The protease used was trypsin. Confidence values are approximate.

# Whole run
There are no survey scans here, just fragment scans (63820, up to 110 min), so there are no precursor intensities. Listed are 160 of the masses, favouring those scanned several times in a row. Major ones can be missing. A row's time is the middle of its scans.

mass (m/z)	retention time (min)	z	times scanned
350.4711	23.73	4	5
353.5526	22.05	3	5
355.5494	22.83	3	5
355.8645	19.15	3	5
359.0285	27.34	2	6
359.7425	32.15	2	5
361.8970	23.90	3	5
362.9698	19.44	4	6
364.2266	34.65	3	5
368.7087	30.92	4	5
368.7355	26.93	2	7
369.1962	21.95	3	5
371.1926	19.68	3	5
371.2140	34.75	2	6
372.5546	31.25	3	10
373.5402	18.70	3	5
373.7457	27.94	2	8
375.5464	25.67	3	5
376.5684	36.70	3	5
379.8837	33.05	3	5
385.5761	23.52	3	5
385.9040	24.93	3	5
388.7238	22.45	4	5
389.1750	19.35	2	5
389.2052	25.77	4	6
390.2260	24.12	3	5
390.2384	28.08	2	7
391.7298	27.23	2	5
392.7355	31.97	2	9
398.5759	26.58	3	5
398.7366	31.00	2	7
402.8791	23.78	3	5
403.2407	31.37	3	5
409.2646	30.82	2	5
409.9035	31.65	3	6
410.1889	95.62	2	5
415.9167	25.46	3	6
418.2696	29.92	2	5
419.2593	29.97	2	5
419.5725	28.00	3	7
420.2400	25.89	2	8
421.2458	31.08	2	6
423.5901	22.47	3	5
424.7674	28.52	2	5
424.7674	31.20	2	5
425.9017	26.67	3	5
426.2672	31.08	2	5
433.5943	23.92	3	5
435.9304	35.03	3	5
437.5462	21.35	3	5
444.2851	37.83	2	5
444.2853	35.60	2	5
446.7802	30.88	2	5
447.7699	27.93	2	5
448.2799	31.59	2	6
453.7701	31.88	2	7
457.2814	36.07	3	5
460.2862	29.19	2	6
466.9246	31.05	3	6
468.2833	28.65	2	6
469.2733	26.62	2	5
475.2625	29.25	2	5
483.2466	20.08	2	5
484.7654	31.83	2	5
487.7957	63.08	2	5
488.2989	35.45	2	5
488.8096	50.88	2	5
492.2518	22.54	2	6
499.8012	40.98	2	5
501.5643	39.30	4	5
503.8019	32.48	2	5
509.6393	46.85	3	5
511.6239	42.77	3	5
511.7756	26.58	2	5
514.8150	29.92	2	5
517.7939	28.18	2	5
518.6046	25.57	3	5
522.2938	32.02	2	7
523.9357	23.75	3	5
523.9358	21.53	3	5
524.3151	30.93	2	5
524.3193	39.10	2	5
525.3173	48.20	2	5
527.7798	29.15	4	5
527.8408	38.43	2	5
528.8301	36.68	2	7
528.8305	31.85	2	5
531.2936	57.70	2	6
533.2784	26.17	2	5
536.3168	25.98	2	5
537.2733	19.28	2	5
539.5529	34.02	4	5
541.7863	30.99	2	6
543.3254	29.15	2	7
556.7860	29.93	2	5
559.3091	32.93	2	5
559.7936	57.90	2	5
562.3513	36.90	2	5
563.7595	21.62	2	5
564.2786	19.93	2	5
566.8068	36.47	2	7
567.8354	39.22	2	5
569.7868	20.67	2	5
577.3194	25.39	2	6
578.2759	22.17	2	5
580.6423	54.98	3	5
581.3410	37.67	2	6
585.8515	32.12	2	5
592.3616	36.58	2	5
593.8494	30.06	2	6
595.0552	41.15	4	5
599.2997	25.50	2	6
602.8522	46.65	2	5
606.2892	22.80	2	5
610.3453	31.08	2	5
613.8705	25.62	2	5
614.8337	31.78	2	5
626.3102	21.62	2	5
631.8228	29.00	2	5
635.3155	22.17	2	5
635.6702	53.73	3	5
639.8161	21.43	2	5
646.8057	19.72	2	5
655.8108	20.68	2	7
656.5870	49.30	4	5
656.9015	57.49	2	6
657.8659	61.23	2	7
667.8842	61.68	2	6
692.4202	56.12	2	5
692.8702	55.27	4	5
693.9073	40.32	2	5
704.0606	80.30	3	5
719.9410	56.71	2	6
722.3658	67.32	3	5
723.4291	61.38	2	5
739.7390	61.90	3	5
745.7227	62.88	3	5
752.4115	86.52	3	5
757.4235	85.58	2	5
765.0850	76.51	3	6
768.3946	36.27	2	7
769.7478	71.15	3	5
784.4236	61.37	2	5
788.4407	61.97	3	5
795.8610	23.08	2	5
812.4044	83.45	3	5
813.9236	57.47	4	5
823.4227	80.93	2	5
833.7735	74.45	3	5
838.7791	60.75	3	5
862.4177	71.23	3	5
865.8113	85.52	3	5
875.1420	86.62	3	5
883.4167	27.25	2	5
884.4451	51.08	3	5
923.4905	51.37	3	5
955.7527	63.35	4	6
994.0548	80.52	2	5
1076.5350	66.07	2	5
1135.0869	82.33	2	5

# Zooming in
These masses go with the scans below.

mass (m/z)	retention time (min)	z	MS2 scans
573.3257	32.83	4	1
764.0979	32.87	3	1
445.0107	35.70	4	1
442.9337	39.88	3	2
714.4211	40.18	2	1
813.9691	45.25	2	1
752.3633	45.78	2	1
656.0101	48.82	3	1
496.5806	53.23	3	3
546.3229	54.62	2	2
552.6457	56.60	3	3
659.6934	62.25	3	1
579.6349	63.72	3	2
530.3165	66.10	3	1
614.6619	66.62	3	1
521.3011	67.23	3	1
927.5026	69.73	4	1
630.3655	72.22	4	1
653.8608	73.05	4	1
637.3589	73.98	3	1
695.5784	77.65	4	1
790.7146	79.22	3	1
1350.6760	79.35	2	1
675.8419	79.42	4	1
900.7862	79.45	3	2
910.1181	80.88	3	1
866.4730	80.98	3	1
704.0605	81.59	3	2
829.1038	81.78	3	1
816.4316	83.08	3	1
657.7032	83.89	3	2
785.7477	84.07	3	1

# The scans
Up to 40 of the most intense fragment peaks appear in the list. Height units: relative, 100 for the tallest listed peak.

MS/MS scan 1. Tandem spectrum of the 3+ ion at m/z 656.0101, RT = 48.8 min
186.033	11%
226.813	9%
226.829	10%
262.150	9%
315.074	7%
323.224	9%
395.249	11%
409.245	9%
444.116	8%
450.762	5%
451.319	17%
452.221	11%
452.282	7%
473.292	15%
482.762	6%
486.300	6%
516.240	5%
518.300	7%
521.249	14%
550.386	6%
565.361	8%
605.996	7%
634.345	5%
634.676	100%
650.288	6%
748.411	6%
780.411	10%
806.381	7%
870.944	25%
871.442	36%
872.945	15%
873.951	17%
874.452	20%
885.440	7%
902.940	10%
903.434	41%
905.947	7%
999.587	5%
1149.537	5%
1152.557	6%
Proposed sequence: (tmtpro)-IRNEM(ox)VPGVEGGMTR
How sure: secure
Alternative assignments: none
Peaks accounted for: {"634.676": "prec-CH4SO+++", "903.434": "y9+", "521.249": "y5+", "452.221": "y9++", "780.411": "b12++", "409.245": "b4++", "806.381": "y8+", "482.762": "b5++", "650.288": "y6+", "1149.537": "y11+", "999.587": "b6-CH4SO+"}

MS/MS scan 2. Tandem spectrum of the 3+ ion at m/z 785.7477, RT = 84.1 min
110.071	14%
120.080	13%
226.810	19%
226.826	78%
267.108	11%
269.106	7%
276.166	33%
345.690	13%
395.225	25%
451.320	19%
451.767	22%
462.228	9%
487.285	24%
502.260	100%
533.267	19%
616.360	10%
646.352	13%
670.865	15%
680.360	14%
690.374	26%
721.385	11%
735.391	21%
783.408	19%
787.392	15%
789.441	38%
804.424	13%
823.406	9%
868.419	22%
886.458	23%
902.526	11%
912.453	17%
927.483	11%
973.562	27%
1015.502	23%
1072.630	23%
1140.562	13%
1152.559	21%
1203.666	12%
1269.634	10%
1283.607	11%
Proposed sequence: (tmtpro)-EQQVIAVMHEVGLDPETR
How sure: secure
Alternative assignments: none
Peaks accounted for: {"502.260": "y4+", "789.441": "b4+", "276.166": "y2+", "973.562": "b6+", "690.374": "b3+", "1072.630": "b7+", "1015.502": "y9+", "886.458": "y8+", "735.391": "b10++", "1152.559": "y10+", "787.392": "y7+", "670.865": "b9++", "110.071": "imm H", "804.424": "b12-H2O++", "1203.666": "b8+", "902.526": "b5+", "267.108": "internal HE", "1283.607": "y11+", "927.483": "b14++", "269.106": "internal MH"}
Likely co-fragmented peptide: (tmtpro)-MLDM(ox)GFAQDIEHIAGETR (3+, m/z 785.39): y4+ 462.228, y5+ 533.267, y6+ 646.352, y7+ 783.408, b5+ 868.419, y8+ 912.453, y10+ 1140.562

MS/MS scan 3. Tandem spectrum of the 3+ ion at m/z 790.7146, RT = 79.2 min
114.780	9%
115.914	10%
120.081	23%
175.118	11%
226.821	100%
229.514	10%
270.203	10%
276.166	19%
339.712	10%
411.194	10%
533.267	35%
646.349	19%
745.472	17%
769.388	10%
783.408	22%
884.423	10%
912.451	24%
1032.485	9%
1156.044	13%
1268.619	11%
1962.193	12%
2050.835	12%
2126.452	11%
Proposed sequence: (tmtpro)-M(ox)LDM(ox)GFAQDIEHIAGETR
How sure: probable
Alternative assignments: none
Peaks accounted for: {"533.267": "y5+", "912.451": "y8+", "120.081": "imm F", "783.408": "y7+", "276.166": "y2+", "646.349": "y6+", "1268.619": "y11+", "175.118": "y1+", "769.388": "prec-CH4SO+++", "884.423": "b5+"}

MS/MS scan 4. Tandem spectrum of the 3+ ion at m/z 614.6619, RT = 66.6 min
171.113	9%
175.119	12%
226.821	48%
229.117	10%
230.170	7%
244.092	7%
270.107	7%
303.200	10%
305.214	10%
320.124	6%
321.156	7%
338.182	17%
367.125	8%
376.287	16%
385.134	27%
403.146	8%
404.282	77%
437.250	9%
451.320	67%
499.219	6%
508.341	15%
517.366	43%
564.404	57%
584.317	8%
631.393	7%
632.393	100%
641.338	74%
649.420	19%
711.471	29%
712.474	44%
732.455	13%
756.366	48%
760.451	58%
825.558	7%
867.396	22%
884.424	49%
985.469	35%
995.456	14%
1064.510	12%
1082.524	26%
Proposed sequence: (tmtpro)-VLDQPTQDGFVYR
How sure: secure
Alternative assignments: none
Peaks accounted for: {"632.393": "b3+", "404.282": "b1+", "641.338": "y5+", "760.451": "b4+", "884.424": "y7+", "756.366": "y6+", "517.366": "b2+", "985.469": "y8+", "1082.524": "y9+", "867.396": "y7-NH3+", "338.182": "y2+", "376.287": "a1+", "732.455": "a4+", "1064.510": "y9-H2O+", "175.119": "y1+", "305.214": "intact tag", "229.117": "internal LD", "437.250": "y3+", "584.317": "y4+", "321.156": "y2-NH3+", "244.092": "internal DQ", "320.124": "internal DGF"}

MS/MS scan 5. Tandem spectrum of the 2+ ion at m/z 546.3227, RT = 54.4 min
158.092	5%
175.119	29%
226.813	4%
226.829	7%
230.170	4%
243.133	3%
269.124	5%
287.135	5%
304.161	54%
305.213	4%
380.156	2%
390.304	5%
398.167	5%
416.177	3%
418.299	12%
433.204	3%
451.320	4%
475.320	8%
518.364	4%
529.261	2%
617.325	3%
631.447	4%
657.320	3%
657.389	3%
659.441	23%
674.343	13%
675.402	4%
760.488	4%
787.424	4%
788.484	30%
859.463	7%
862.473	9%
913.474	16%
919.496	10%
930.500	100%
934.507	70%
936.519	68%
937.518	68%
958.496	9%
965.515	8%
Proposed sequence: (tmtpro)-LGALEER
How sure: uncertain
Alternative assignments: (tmtpro)-IGAIEER - outside chance
Leucine and isoleucine cannot be told apart here.
Peaks accounted for (first sequence): {"304.161": "y2+", "788.484": "b5+", "175.119": "y1+", "659.441": "b4+", "674.343": "y6+", "418.299": "b1+", "475.320": "b2+", "287.135": "y2-NH3+", "158.092": "y1-NH3+", "390.304": "a1+", "631.447": "a4+", "760.488": "a5+", "518.364": "a3+", "305.213": "intact tag", "657.320": "y6-NH3+", "416.177": "y3-NH3+", "617.325": "y5+", "433.204": "y3+", "529.261": "y4-NH3+"}

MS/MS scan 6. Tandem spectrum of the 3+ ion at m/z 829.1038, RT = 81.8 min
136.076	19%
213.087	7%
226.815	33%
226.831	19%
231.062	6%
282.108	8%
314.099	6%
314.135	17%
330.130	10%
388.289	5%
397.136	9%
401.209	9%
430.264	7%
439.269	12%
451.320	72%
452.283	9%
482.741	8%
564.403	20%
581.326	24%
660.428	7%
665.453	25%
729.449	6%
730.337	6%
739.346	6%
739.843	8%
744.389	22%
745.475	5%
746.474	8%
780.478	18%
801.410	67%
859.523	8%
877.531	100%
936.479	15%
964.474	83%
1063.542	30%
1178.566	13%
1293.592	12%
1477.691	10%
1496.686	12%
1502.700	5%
Proposed sequence: (tmtpro)-FEYGYVDDTTLPDTIK(tmtpro)
How sure: secure
Alternative assignments: none
Peaks accounted for: {"877.531": "y5+", "964.474": "b5+", "451.320": "y1+", "801.410": "b4+", "1063.542": "b6+", "665.453": "y3+", "581.326": "b2+", "744.389": "b3+", "564.403": "y2+", "136.076": "imm Y", "780.478": "y4+", "314.135": "internal PDT", "936.479": "a5+", "1178.566": "b7+", "439.269": "y5++", "1293.592": "b8+", "330.130": "internal VDD", "1477.691": "b10-H2O+", "452.283": "b1+", "859.523": "y5-H2O+", "213.087": "internal PD", "430.264": "y5-H2O++", "231.062": "internal DD"}

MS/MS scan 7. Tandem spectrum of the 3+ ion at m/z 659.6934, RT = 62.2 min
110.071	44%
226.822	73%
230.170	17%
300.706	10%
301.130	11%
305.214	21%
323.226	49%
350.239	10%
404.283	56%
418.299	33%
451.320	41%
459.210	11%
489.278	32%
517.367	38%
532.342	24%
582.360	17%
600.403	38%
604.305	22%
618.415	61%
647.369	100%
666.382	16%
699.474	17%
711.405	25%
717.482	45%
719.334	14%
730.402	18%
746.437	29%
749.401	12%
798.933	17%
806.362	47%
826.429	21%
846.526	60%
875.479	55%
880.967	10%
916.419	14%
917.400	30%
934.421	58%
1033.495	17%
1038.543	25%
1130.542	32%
Proposed sequence: (tmtpro)-VLTVEPVQSDDTNVR with an M+1 precursor
How sure: secure
Alternative assignments: none
Peaks accounted for: {"618.415": "b3+", "846.526": "b5+", "934.421": "y8+", "404.283": "b1+", "806.362": "y7+", "717.482": "b4+", "517.367": "b2+", "600.403": "b3-H2O+", "1130.542": "y10+", "489.278": "y4+", "917.400": "y8-NH3+", "604.305": "y5+", "305.214": "intact tag", "699.474": "b4-H2O+", "1033.495": "y9+", "916.419": "y8-H2O+", "719.334": "y6+"}

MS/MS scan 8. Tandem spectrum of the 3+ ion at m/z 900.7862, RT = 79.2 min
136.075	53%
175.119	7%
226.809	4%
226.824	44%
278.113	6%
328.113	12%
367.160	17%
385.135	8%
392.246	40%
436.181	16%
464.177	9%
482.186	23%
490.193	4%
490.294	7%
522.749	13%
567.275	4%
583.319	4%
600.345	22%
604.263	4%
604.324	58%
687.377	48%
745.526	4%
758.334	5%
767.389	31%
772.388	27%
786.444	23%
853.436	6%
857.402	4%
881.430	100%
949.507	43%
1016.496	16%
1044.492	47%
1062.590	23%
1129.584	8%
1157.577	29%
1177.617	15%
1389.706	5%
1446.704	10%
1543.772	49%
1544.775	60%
Proposed sequence: (tmtpro)-SPDYNYLPGPDDIYVSPSQIR
How sure: secure
Alternative assignments: none
Peaks accounted for: {"881.430": "b5+", "1544.775": "y14+ isotope", "604.324": "b3+", "136.075": "imm Y", "1543.772": "y14+", "687.377": "y6+", "1044.492": "b6+", "949.507": "y8+", "392.246": "b1+", "767.389": "b4+", "1157.577": "b7+", "772.388": "y14++", "1062.590": "y9+", "482.186": "internal PGPDD", "786.444": "y7+", "600.345": "y5+", "367.160": "internal PGPD", "1016.496": "a6+", "1177.617": "y10+", "328.113": "internal PDD", "1129.584": "a7+", "385.135": "internal GPDD", "175.119": "y1+", "278.113": "internal YN", "853.436": "a5+", "1389.706": "y12+", "490.193": "internal PDYN", "583.319": "y5-NH3+", "604.263": "internal PDDIY"}

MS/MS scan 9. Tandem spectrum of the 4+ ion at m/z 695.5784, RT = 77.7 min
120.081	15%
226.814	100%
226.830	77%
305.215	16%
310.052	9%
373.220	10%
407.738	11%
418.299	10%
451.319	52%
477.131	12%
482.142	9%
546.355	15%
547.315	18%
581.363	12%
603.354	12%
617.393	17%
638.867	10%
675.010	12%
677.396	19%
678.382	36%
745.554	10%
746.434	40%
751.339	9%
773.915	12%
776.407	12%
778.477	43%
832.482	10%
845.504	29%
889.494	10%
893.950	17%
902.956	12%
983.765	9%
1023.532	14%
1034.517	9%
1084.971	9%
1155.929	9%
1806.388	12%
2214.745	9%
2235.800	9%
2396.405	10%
Proposed sequence: unassigned

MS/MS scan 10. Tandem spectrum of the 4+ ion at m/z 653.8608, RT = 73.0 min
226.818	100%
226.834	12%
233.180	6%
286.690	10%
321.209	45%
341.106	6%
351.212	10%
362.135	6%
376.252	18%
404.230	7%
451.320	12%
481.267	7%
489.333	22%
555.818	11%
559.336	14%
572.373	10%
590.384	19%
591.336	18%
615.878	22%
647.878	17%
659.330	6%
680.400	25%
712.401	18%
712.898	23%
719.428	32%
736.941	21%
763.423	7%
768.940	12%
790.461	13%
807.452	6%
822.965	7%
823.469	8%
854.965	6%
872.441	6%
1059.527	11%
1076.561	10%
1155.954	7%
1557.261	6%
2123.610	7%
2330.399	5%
Proposed sequence: (tmtpro)-ALTEANGDIELAIENM(ox)RK(tmtpro)
How sure: secure
Alternative assignments: none
Peaks accounted for: {"719.428": "b4+", "680.400": "y9-CH4SO++", "712.898": "y9++ isotope", "489.333": "b2+", "615.878": "y8-CH4SO++", "736.941": "y10-CH4SO++", "590.384": "b3+", "376.252": "b1+", "712.401": "y9++", "591.336": "y7++", "647.878": "y8++", "559.336": "y7-CH4SO++", "790.461": "b5+", "451.320": "y1+", "768.940": "y10++", "1059.527": "b8-NH3+", "555.818": "y6++", "1076.561": "b8+", "572.373": "b3-H2O+", "823.469": "y12-CH4SO++ isotope", "822.965": "y12-CH4SO++", "854.965": "y12++"}

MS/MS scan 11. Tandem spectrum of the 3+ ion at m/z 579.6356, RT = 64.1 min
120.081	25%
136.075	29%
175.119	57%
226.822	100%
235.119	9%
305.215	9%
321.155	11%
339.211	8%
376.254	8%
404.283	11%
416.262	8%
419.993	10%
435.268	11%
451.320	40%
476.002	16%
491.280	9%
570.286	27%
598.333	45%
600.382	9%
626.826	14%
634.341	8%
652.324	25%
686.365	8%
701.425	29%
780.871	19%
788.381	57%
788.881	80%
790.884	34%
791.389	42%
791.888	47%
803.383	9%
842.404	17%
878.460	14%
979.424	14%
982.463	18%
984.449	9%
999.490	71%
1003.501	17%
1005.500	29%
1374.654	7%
Proposed sequence: (tmtpro)-EGTFREDLFYR
How sure: secure
Alternative assignments: none
Peaks accounted for: {"175.119": "y1+", "598.333": "y4+", "136.075": "imm Y", "570.286": "b7++", "120.081": "imm F", "652.324": "y10++", "842.404": "y6+", "626.826": "b8++", "878.460": "b5-NH3+", "321.155": "y2-NH3+", "305.215": "intact tag", "491.280": "b2+"}

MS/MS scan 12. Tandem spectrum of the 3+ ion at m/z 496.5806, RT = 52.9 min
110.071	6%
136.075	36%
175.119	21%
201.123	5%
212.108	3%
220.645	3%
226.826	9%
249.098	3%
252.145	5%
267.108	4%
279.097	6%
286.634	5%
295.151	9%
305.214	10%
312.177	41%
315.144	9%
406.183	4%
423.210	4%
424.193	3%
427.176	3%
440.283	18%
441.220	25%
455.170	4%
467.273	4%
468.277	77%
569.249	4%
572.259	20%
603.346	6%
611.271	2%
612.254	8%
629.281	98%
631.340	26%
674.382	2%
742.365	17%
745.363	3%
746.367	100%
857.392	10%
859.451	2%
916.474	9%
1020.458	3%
Proposed sequence: (tmtpro)-YYDLGMEHR
How sure: secure
Alternative assignments: none
Peaks accounted for: {"746.367": "b3+", "629.281": "y5+", "468.277": "b1+", "312.177": "y2+", "136.075": "imm Y", "631.340": "b2+", "441.220": "y3+", "175.119": "y1+", "572.259": "y4+", "440.283": "a1+", "742.365": "y6+", "305.214": "intact tag", "857.392": "y7+", "315.144": "y5++", "295.151": "y2-NH3+", "916.474": "b5+", "612.254": "y5-NH3+", "603.346": "a2+", "110.071": "imm H", "279.097": "internal YD", "286.634": "y4++", "455.170": "internal GMEH", "423.210": "y3-H2O+", "267.108": "internal EH", "249.098": "internal EH-H2O", "1020.458": "y8+", "212.108": "y3-H2O++", "424.193": "y3-NH3+", "859.451": "b4+", "611.271": "y5-H2O+"}

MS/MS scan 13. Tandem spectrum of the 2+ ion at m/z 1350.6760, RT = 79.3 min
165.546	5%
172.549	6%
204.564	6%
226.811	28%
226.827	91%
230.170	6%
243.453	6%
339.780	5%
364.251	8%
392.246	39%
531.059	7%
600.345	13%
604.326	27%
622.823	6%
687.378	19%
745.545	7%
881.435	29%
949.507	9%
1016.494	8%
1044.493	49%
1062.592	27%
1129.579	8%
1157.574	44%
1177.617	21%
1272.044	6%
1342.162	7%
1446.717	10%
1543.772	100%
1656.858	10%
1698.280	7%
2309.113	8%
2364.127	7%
The same neutral mass as scan 8, at another charge and at about the same time. Shared peaks include scan 8's b6+, b7+, y5+, y6+, y8+, y9+, y10+ and y14+.
Proposed sequence: (tmtpro)-SPDYNYLPGPDDIYVSPSQIR
How sure: secure
Alternative assignments: none
Peaks accounted for: {"1543.772": "y14+", "1044.493": "b6+", "1157.574": "b7+", "392.246": "b1+", "881.435": "b5+", "1062.592": "y9+", "604.326": "b3+", "1177.617": "y10+", "687.378": "y6+", "600.345": "y5+", "1446.717": "y13+", "1656.858": "y15+", "949.507": "y8+", "364.251": "a1+", "2309.113": "y20+", "1129.579": "a7+", "1016.494": "a6+", "1342.162": "prec-NH3++"}

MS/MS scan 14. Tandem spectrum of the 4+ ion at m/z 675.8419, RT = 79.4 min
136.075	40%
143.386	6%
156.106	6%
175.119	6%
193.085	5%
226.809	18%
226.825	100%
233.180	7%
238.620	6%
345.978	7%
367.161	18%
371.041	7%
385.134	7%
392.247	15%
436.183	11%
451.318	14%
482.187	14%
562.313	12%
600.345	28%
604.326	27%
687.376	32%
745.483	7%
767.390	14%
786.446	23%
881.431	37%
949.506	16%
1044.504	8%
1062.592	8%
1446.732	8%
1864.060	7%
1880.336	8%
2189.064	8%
Same neutral mass as scan 13, at another charge and at about the same time. Shared peaks include that scan's b3+, b5+, b6+, y5+, y6+, y8+, y9+ and y13+.
Proposed sequence: (tmtpro)-SPDYNYLPGPDDIYVSPSQIR
How sure: secure
Alternative assignments: none
Peaks accounted for: {"136.075": "imm Y", "881.431": "b5+", "687.376": "y6+", "600.345": "y5+", "604.326": "b3+", "786.446": "y7+", "367.161": "internal PGPD", "949.506": "y8+", "392.247": "b1+", "482.187": "internal PGPDD", "767.390": "b4+", "1062.592": "y9+", "1446.732": "y13+", "1044.504": "b6+", "385.134": "internal GPDD", "175.119": "y1+"}

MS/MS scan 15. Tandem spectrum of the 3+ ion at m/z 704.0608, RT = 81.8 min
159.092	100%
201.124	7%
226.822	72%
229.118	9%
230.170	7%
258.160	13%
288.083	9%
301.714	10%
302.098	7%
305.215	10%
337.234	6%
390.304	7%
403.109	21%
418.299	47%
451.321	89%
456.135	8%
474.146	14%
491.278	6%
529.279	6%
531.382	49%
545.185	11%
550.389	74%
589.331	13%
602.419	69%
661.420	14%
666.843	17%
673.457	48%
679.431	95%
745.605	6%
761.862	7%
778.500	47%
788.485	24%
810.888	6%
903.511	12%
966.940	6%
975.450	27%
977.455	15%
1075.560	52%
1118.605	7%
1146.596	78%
Proposed sequence: not identified

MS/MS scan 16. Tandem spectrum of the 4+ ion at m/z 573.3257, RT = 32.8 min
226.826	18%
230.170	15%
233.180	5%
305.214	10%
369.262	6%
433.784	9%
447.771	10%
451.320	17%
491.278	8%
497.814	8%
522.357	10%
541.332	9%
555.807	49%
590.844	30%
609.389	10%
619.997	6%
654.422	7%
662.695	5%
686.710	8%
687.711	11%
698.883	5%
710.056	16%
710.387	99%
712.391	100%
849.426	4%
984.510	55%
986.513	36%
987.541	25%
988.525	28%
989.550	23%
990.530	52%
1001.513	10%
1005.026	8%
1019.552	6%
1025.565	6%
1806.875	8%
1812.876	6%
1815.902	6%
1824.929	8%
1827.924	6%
Proposed sequence: (tmtpro)-K(tmtpro)EQADSERESAK(tmtpro)
How sure: secure
Alternative assignments: none
Peaks accounted for: {"555.807": "y7++", "590.844": "b5++", "451.320": "y1+", "522.357": "y2+", "305.214": "intact tag", "447.771": "y5++", "609.389": "y3+", "433.784": "b2++", "497.814": "b3++", "369.262": "b1++", "698.883": "b7++"}

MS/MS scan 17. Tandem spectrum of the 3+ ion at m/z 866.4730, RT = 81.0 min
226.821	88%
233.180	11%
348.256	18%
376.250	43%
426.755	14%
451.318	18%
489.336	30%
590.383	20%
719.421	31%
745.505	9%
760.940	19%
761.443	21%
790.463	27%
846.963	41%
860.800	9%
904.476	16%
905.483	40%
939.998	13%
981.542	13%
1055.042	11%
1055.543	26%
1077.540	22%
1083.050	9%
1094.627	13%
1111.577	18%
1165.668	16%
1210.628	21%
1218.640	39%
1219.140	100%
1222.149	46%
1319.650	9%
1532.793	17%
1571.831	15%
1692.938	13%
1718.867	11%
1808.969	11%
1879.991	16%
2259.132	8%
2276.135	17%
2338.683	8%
Compared with scan 10, the neutral mass is about 15.02 Da lighter. The peaks in common include that scan's b1+, b2+, b3+, b4+, b5+ and y1+.
Proposed sequence: (tmtpro)-ALTEAN(deam)GDIELAIENMRK(tmtpro)
How sure: secure
Alternative assignments: none
Peaks accounted for: {"376.250": "b1+", "846.963": "y12++", "905.483": "b6+", "719.421": "b4+", "489.336": "b2+", "790.463": "b5+", "1055.543": "y16++ isotope", "1077.540": "b8+", "761.443": "y10++ isotope", "590.383": "b3+", "760.940": "y10++", "348.256": "a1+", "1111.577": "y17++", "451.318": "y1+", "1165.668": "y7+", "904.476": "y13++", "426.755": "y4++", "1692.938": "y12+", "939.998": "y14++", "981.542": "y5+", "1094.627": "y6+", "1055.042": "y16++", "1319.650": "b10+", "860.800": "prec-NH3+++"}

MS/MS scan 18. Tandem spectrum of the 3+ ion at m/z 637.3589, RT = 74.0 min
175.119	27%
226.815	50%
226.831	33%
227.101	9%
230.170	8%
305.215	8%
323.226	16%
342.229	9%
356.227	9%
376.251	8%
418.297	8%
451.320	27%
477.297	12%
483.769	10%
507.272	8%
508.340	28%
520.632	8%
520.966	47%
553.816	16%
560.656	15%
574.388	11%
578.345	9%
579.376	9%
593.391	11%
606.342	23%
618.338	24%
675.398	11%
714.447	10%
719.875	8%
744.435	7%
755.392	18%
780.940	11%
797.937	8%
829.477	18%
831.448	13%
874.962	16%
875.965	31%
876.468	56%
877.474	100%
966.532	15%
Proposed sequence: (tmtpro)-N(deam)SVPQIHDIELAIR
How sure: uncertain
Alternative assignments: (tmtpro)-N(deam)SVPQLHDIEIAIR - uncertain
Leucine and isoleucine cannot be told apart here.
Peaks accounted for (first sequence): {"175.119": "y1+", "606.342": "b3+", "829.477": "y7+", "966.532": "y8+", "831.448": "b5+", "483.769": "y8++", "714.447": "y6+", "578.345": "a3+", "719.875": "b10++", "507.272": "b2+", "305.215": "intact tag"}

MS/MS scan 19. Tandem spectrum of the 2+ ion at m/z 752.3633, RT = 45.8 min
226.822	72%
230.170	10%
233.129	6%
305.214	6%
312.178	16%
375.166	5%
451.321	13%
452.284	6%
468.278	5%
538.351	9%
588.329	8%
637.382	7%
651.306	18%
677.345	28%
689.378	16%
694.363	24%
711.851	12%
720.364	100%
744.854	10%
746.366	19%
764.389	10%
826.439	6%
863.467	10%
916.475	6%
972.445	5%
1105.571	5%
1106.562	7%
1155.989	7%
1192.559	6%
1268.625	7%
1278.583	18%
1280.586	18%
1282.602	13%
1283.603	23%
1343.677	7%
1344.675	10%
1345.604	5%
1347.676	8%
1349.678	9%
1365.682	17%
Compared with scan 12, this peptide measures about 15.99 Da heavier. Recurring here: scan 12's b1+, b3+, b5+ and y2+.
Proposed sequence: (tmtpro)-YYDLGM(ox)EHR
How sure: probable
Alternative assignments: none
Peaks accounted for: {"720.364": "prec-CH4SO++", "694.363": "y6-CH4SO+", "746.366": "b3+", "312.178": "y2+", "1192.559": "b7+", "305.214": "intact tag", "916.475": "b5+", "468.278": "b1+"}

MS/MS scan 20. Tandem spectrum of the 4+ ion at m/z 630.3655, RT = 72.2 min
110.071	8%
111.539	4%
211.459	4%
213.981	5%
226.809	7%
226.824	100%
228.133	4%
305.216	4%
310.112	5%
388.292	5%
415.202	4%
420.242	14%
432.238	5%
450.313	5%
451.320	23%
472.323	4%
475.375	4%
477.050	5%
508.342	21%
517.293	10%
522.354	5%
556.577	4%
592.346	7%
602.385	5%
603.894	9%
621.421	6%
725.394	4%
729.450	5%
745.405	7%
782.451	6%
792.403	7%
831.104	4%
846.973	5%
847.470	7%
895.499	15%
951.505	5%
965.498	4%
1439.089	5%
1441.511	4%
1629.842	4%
Proposed sequence: (tmtpro)-DPLVPEENDK(tmtpro)TTVIALR
How sure: probable
Alternative assignments: none
Peaks accounted for: {"895.499": "y13++", "420.242": "b1+", "517.293": "b2+", "847.470": "y12++ isotope", "782.451": "y11++", "602.385": "a3+", "846.973": "y12++", "729.450": "b4+", "472.323": "y4+", "305.216": "intact tag"}

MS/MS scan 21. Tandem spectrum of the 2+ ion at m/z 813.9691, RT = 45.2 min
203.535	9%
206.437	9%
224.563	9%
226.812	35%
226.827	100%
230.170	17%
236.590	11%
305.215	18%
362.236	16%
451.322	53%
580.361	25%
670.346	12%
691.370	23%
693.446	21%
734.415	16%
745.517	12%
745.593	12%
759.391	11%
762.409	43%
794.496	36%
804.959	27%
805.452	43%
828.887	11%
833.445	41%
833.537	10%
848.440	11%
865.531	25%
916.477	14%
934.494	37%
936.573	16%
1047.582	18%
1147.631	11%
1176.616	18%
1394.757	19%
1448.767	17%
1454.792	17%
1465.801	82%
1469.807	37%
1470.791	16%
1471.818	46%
Proposed sequence: (tmtpro)-GTNNAATLEK(tmtpro)
How sure: secure
Alternative assignments: none
Peaks accounted for: {"451.322": "y1+", "805.452": "prec-NH3++", "762.409": "b5+", "833.445": "b6+", "934.494": "b7+", "794.496": "y4+", "804.959": "prec-H2O++", "865.531": "y5+", "580.361": "y2+", "691.370": "b4+", "693.446": "y3+", "1047.582": "b8+", "305.215": "intact tag", "1176.616": "b9+", "734.415": "a5+", "936.573": "y6+", "362.236": "b1+", "916.477": "b7-H2O+", "1147.631": "y8-NH3+"}

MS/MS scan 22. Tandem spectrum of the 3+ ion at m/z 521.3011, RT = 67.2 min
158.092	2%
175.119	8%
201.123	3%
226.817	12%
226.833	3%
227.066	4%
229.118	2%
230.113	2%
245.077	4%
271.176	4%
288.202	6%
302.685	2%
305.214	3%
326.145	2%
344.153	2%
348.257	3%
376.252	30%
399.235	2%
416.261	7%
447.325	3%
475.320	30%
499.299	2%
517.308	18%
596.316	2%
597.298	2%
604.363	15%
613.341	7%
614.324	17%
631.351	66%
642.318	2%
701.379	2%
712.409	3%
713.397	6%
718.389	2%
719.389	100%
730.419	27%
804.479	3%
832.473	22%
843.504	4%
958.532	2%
Proposed sequence: (tmtpro)-AVEDLVNTQIR
How sure: secure
Alternative assignments: none
Peaks accounted for: {"719.389": "b4+", "631.351": "y5+", "475.320": "b2+", "376.252": "b1+", "730.419": "y6+", "832.473": "b5+", "517.308": "y4+", "614.324": "y5-NH3+", "604.363": "b3+", "175.119": "y1+", "613.341": "y5-H2O+", "416.261": "y3+", "288.202": "y2+", "713.397": "y6-NH3+", "227.066": "internal ED-H2O", "245.077": "internal ED", "843.504": "y7+", "271.176": "y2-NH3+", "804.479": "a5+", "447.325": "a2+", "348.257": "a1+", "305.214": "intact tag", "712.409": "y6-H2O+", "201.123": "internal VE-CO", "399.235": "y3-NH3+", "958.532": "y8+", "230.113": "internal TQ", "158.092": "y1-NH3+", "701.379": "b4-H2O+", "229.118": "internal VE", "499.299": "y4-H2O+"}

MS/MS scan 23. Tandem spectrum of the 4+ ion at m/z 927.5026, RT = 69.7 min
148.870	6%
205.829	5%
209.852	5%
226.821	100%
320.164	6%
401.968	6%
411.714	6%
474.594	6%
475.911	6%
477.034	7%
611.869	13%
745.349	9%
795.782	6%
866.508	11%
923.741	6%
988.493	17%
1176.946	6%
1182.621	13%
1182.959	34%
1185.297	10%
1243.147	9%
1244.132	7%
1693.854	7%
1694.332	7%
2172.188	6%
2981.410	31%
Proposed sequence: unidentified

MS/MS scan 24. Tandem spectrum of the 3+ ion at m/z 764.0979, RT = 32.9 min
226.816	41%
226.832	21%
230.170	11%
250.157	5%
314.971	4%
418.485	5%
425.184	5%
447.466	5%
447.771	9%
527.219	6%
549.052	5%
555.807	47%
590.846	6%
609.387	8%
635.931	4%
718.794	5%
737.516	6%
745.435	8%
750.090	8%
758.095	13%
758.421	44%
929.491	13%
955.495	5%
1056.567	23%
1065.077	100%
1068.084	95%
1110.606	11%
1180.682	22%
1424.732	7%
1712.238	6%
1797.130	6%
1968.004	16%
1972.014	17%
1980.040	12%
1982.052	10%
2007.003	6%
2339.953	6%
The same neutral mass as scan 16, in a different charge state and at about the same time. The peaks in common include scan 16's b5++, y3+, y5++ and y7++.
Proposed sequence: (tmtpro)-K(tmtpro)EQADSERESAK(tmtpro)
How sure: probable
Alternative assignments: none
Peaks accounted for: {"555.807": "y7++", "758.421": "prec-NH3+++", "1180.682": "b5+", "758.095": "prec-H2O+++", "1110.606": "y7+", "447.771": "y5++", "609.387": "y3+", "1424.732": "y10+", "590.846": "b5++", "737.516": "b1+"}

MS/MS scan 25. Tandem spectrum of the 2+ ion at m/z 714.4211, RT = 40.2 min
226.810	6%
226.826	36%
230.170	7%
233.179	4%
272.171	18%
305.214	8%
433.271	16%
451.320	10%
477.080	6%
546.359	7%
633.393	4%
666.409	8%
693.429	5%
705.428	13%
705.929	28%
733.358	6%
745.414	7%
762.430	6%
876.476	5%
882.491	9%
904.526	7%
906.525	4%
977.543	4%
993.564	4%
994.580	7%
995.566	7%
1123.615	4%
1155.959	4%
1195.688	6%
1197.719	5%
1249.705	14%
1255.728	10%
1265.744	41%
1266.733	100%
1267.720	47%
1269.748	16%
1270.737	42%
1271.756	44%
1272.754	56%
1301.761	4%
Proposed sequence: (tmtpro)-QISENTK(tmtpro)
How sure: secure
Alternative assignments: none
Peaks accounted for: {"433.271": "b1+", "705.428": "prec-H2O++", "451.320": "y1+", "882.491": "y5+", "305.214": "intact tag", "666.409": "y3+", "995.566": "y6+", "745.414": "b4-NH3+", "546.359": "b2+", "762.430": "b4+", "876.476": "b5+", "977.543": "y6-H2O+", "633.393": "b3+"}

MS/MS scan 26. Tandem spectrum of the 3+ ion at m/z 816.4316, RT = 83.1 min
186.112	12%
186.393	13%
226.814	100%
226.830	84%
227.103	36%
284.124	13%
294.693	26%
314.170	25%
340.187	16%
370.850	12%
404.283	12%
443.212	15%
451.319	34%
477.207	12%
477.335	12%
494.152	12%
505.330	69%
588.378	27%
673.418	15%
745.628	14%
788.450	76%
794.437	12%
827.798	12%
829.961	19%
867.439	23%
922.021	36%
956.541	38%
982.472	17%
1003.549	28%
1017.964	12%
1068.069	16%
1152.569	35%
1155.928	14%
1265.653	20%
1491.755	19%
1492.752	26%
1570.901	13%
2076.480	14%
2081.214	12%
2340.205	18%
Proposed sequence: (tmtpro)-SIPADPAPELGLDTSRPIMY
How sure: secure
Alternative assignments: none
Peaks accounted for: {"788.450": "b5+", "505.330": "b2+", "956.541": "b7+", "1152.569": "y10+", "1492.752": "y13+ isotope", "867.439": "y7+", "1265.653": "y11+", "1491.755": "y13+", "982.472": "y8+", "1068.069": "b18++", "340.187": "y5++", "673.418": "b4+", "284.124": "internal PAD", "477.335": "a2+"}

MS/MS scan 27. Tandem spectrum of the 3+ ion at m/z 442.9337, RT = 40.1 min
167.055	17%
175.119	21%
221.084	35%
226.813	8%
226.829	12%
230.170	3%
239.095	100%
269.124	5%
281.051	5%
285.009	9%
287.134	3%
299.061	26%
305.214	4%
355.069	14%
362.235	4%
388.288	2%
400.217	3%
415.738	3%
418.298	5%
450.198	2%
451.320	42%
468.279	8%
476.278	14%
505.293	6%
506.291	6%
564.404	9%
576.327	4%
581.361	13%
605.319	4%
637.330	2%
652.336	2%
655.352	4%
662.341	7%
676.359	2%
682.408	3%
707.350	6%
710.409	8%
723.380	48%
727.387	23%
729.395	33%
Proposed sequence: (tmtpro)-GNEGTIK(tmtpro)
How sure: secure
Alternative assignments: none
Peaks accounted for: {"451.320": "y1+", "476.278": "b2+", "564.404": "y2+", "662.341": "b4+", "605.319": "b3+", "305.214": "intact tag", "362.235": "b1+"}

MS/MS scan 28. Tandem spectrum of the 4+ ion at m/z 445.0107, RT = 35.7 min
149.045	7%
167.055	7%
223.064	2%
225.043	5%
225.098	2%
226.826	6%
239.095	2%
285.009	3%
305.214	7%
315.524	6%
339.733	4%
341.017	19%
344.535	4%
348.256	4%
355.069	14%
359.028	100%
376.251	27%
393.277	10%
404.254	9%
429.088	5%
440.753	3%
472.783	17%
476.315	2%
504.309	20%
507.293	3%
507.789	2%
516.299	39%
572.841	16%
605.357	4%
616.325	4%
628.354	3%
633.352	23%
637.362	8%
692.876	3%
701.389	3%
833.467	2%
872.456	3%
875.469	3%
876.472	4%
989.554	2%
Proposed sequence: (tmtpro)-AQELSHEAK(tmtpro)R
How sure: secure
Alternative assignments: none
Peaks accounted for: {"516.299": "y6++", "376.251": "b1+", "633.352": "b3+", "504.309": "b2+", "472.783": "y5++", "572.841": "y7++", "404.254": "y4++", "637.362": "y8++", "305.214": "intact tag", "315.524": "y5+++", "226.826": "y3+++", "616.325": "b3-NH3+", "348.256": "a1+", "344.535": "y6+++", "605.357": "a3+", "339.733": "y3++", "440.753": "prec-NH3++++", "701.389": "y9++", "507.293": "y6-H2O++", "628.354": "y8-H2O++", "692.876": "y9-NH3++", "833.467": "b5+", "507.789": "y6-NH3++", "476.315": "a2+", "225.098": "internal SH"}

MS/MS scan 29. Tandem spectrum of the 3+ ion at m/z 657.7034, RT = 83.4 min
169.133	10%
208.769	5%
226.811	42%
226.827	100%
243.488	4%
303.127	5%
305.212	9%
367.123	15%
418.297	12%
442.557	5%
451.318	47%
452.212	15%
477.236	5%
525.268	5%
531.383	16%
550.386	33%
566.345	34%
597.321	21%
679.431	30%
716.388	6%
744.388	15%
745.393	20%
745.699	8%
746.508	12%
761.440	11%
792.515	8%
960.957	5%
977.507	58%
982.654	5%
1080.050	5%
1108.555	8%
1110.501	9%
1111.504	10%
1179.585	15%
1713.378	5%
Proposed sequence: (tmtpro)-LLN(deam)DTDMAIIDK(tmtpro)
How sure: probable
Alternative assignments: none
Peaks accounted for: {"977.507": "b6+", "451.318": "y1+", "566.345": "y2+", "679.431": "y3+", "597.321": "y8-NH3++", "531.383": "b2+", "1179.585": "b8+", "418.297": "b1+", "761.440": "b4+", "305.212": "intact tag", "792.515": "y4+", "1108.555": "b7+"}

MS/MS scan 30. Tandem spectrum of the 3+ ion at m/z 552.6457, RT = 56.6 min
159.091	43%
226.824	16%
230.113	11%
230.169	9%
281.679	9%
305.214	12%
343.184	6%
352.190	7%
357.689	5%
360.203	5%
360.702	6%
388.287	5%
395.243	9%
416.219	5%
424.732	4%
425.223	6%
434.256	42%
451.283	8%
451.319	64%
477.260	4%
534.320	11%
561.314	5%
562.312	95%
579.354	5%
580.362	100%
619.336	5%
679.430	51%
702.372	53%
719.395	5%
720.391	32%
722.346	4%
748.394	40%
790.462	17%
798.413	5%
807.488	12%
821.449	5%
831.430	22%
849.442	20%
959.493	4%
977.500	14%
Proposed sequence: (tmtpro)-EQWTQVEK(tmtpro)
How sure: secure
Alternative assignments: none
Peaks accounted for: {"580.362": "y2+", "562.312": "b2+", "451.319": "y1+", "679.430": "y3+", "159.091": "imm W", "434.256": "b1+", "748.394": "b3+", "831.430": "b4-H2O+", "849.442": "b4+", "790.462": "y4-NH3+", "977.500": "b5+", "807.488": "y4+", "305.214": "intact tag", "230.113": "internal TQ", "534.320": "a2+", "281.679": "y2-H2O++", "395.243": "y4-H2O++", "821.449": "a4+", "959.493": "b5-H2O+"}

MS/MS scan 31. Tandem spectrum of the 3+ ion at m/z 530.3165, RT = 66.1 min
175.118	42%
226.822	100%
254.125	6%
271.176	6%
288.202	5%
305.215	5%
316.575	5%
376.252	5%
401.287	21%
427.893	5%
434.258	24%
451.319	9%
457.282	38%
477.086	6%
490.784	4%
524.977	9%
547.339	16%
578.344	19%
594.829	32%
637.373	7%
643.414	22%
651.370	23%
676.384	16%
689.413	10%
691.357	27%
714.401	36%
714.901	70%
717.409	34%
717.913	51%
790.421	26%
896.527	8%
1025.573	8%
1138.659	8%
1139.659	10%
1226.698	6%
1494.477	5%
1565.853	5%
Proposed sequence: (tmtpro)-ELENRLELLR
How sure: secure
Alternative assignments: none
Peaks accounted for: {"175.118": "y1+", "457.282": "y7++", "594.829": "b7++", "790.421": "b4+", "434.258": "b1+", "651.370": "b8++", "643.414": "y5+", "401.287": "y3+", "578.344": "y9++", "676.384": "b3+", "547.339": "b2+", "1139.659": "y9-NH3+ isotope", "896.527": "y7-NH3+", "1138.659": "y9-NH3+", "1025.573": "y8-NH3+", "271.176": "y2-NH3+", "288.202": "y2+", "305.215": "intact tag"}

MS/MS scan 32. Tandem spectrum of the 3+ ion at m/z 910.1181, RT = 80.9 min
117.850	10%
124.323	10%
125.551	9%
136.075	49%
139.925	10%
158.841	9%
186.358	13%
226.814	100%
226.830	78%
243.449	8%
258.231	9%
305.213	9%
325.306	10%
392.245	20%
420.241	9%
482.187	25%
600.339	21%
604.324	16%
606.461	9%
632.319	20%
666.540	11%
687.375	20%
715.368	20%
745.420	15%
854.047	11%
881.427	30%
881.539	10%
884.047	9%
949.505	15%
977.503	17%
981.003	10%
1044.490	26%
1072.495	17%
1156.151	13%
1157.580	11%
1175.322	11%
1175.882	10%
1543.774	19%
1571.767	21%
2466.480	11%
Proposed sequence: (tmtpro)-SPDYNYLPGPDDIYVS(fo)PSQIR
How sure: outside chance
Alternative assignments: none
Peaks accounted for: {"136.075": "imm Y", "881.427": "b5+", "1044.490": "b6+", "482.187": "internal PGPDD", "600.339": "y5+", "1571.767": "y14+", "715.368": "y6+", "392.245": "b1+", "977.503": "y8+", "604.324": "b3+", "1157.580": "b7+", "305.213": "intact tag"}

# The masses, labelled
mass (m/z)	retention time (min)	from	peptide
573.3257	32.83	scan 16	(tmtpro)-K(tmtpro)EQADSERESAK(tmtpro)
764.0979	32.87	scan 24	(tmtpro)-K(tmtpro)EQADSERESAK(tmtpro)
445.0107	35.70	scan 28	(tmtpro)-AQELSHEAK(tmtpro)R
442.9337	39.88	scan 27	(tmtpro)-GNEGTIK(tmtpro)
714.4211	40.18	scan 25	(tmtpro)-QISENTK(tmtpro)
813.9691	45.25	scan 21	(tmtpro)-GTNNAATLEK(tmtpro)
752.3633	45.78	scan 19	(tmtpro)-YYDLGM(ox)EHR
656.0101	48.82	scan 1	(tmtpro)-IRNEM(ox)VPGVEGGMTR
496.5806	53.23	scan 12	(tmtpro)-YYDLGMEHR
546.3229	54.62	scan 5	(tmtpro)-LGALEER (I or L uncertain)
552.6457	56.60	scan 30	(tmtpro)-EQWTQVEK(tmtpro)
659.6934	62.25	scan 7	(tmtpro)-VLTVEPVQSDDTNVR with an M+1 precursor
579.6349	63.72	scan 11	(tmtpro)-EGTFREDLFYR
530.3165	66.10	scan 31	(tmtpro)-ELENRLELLR
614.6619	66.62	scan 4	(tmtpro)-VLDQPTQDGFVYR
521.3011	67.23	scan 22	(tmtpro)-AVEDLVNTQIR
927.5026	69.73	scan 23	unknown
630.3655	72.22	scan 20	(tmtpro)-DPLVPEENDK(tmtpro)TTVIALR
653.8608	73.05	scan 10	(tmtpro)-ALTEANGDIELAIENM(ox)RK(tmtpro)
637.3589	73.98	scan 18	(tmtpro)-N(deam)SVPQIHDIELAIR (I or L uncertain)
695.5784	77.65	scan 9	unknown
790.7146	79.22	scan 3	(tmtpro)-M(ox)LDM(ox)GFAQDIEHIAGETR
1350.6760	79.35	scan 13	(tmtpro)-SPDYNYLPGPDDIYVSPSQIR
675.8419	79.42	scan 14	(tmtpro)-SPDYNYLPGPDDIYVSPSQIR
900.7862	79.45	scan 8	(tmtpro)-SPDYNYLPGPDDIYVSPSQIR
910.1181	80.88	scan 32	(tmtpro)-SPDYNYLPGPDDIYVS(fo)PSQIR (only a guess)
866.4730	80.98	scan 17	(tmtpro)-ALTEAN(deam)GDIELAIENMRK(tmtpro)
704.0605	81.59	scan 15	unknown
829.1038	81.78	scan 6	(tmtpro)-FEYGYVDDTTLPDTIK(tmtpro)
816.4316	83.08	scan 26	(tmtpro)-SIPADPAPELGLDTSRPIMY
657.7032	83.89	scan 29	(tmtpro)-LLN(deam)DTDMAIIDK(tmtpro)
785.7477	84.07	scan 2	(tmtpro)-EQQVIAVMHEVGLDPETR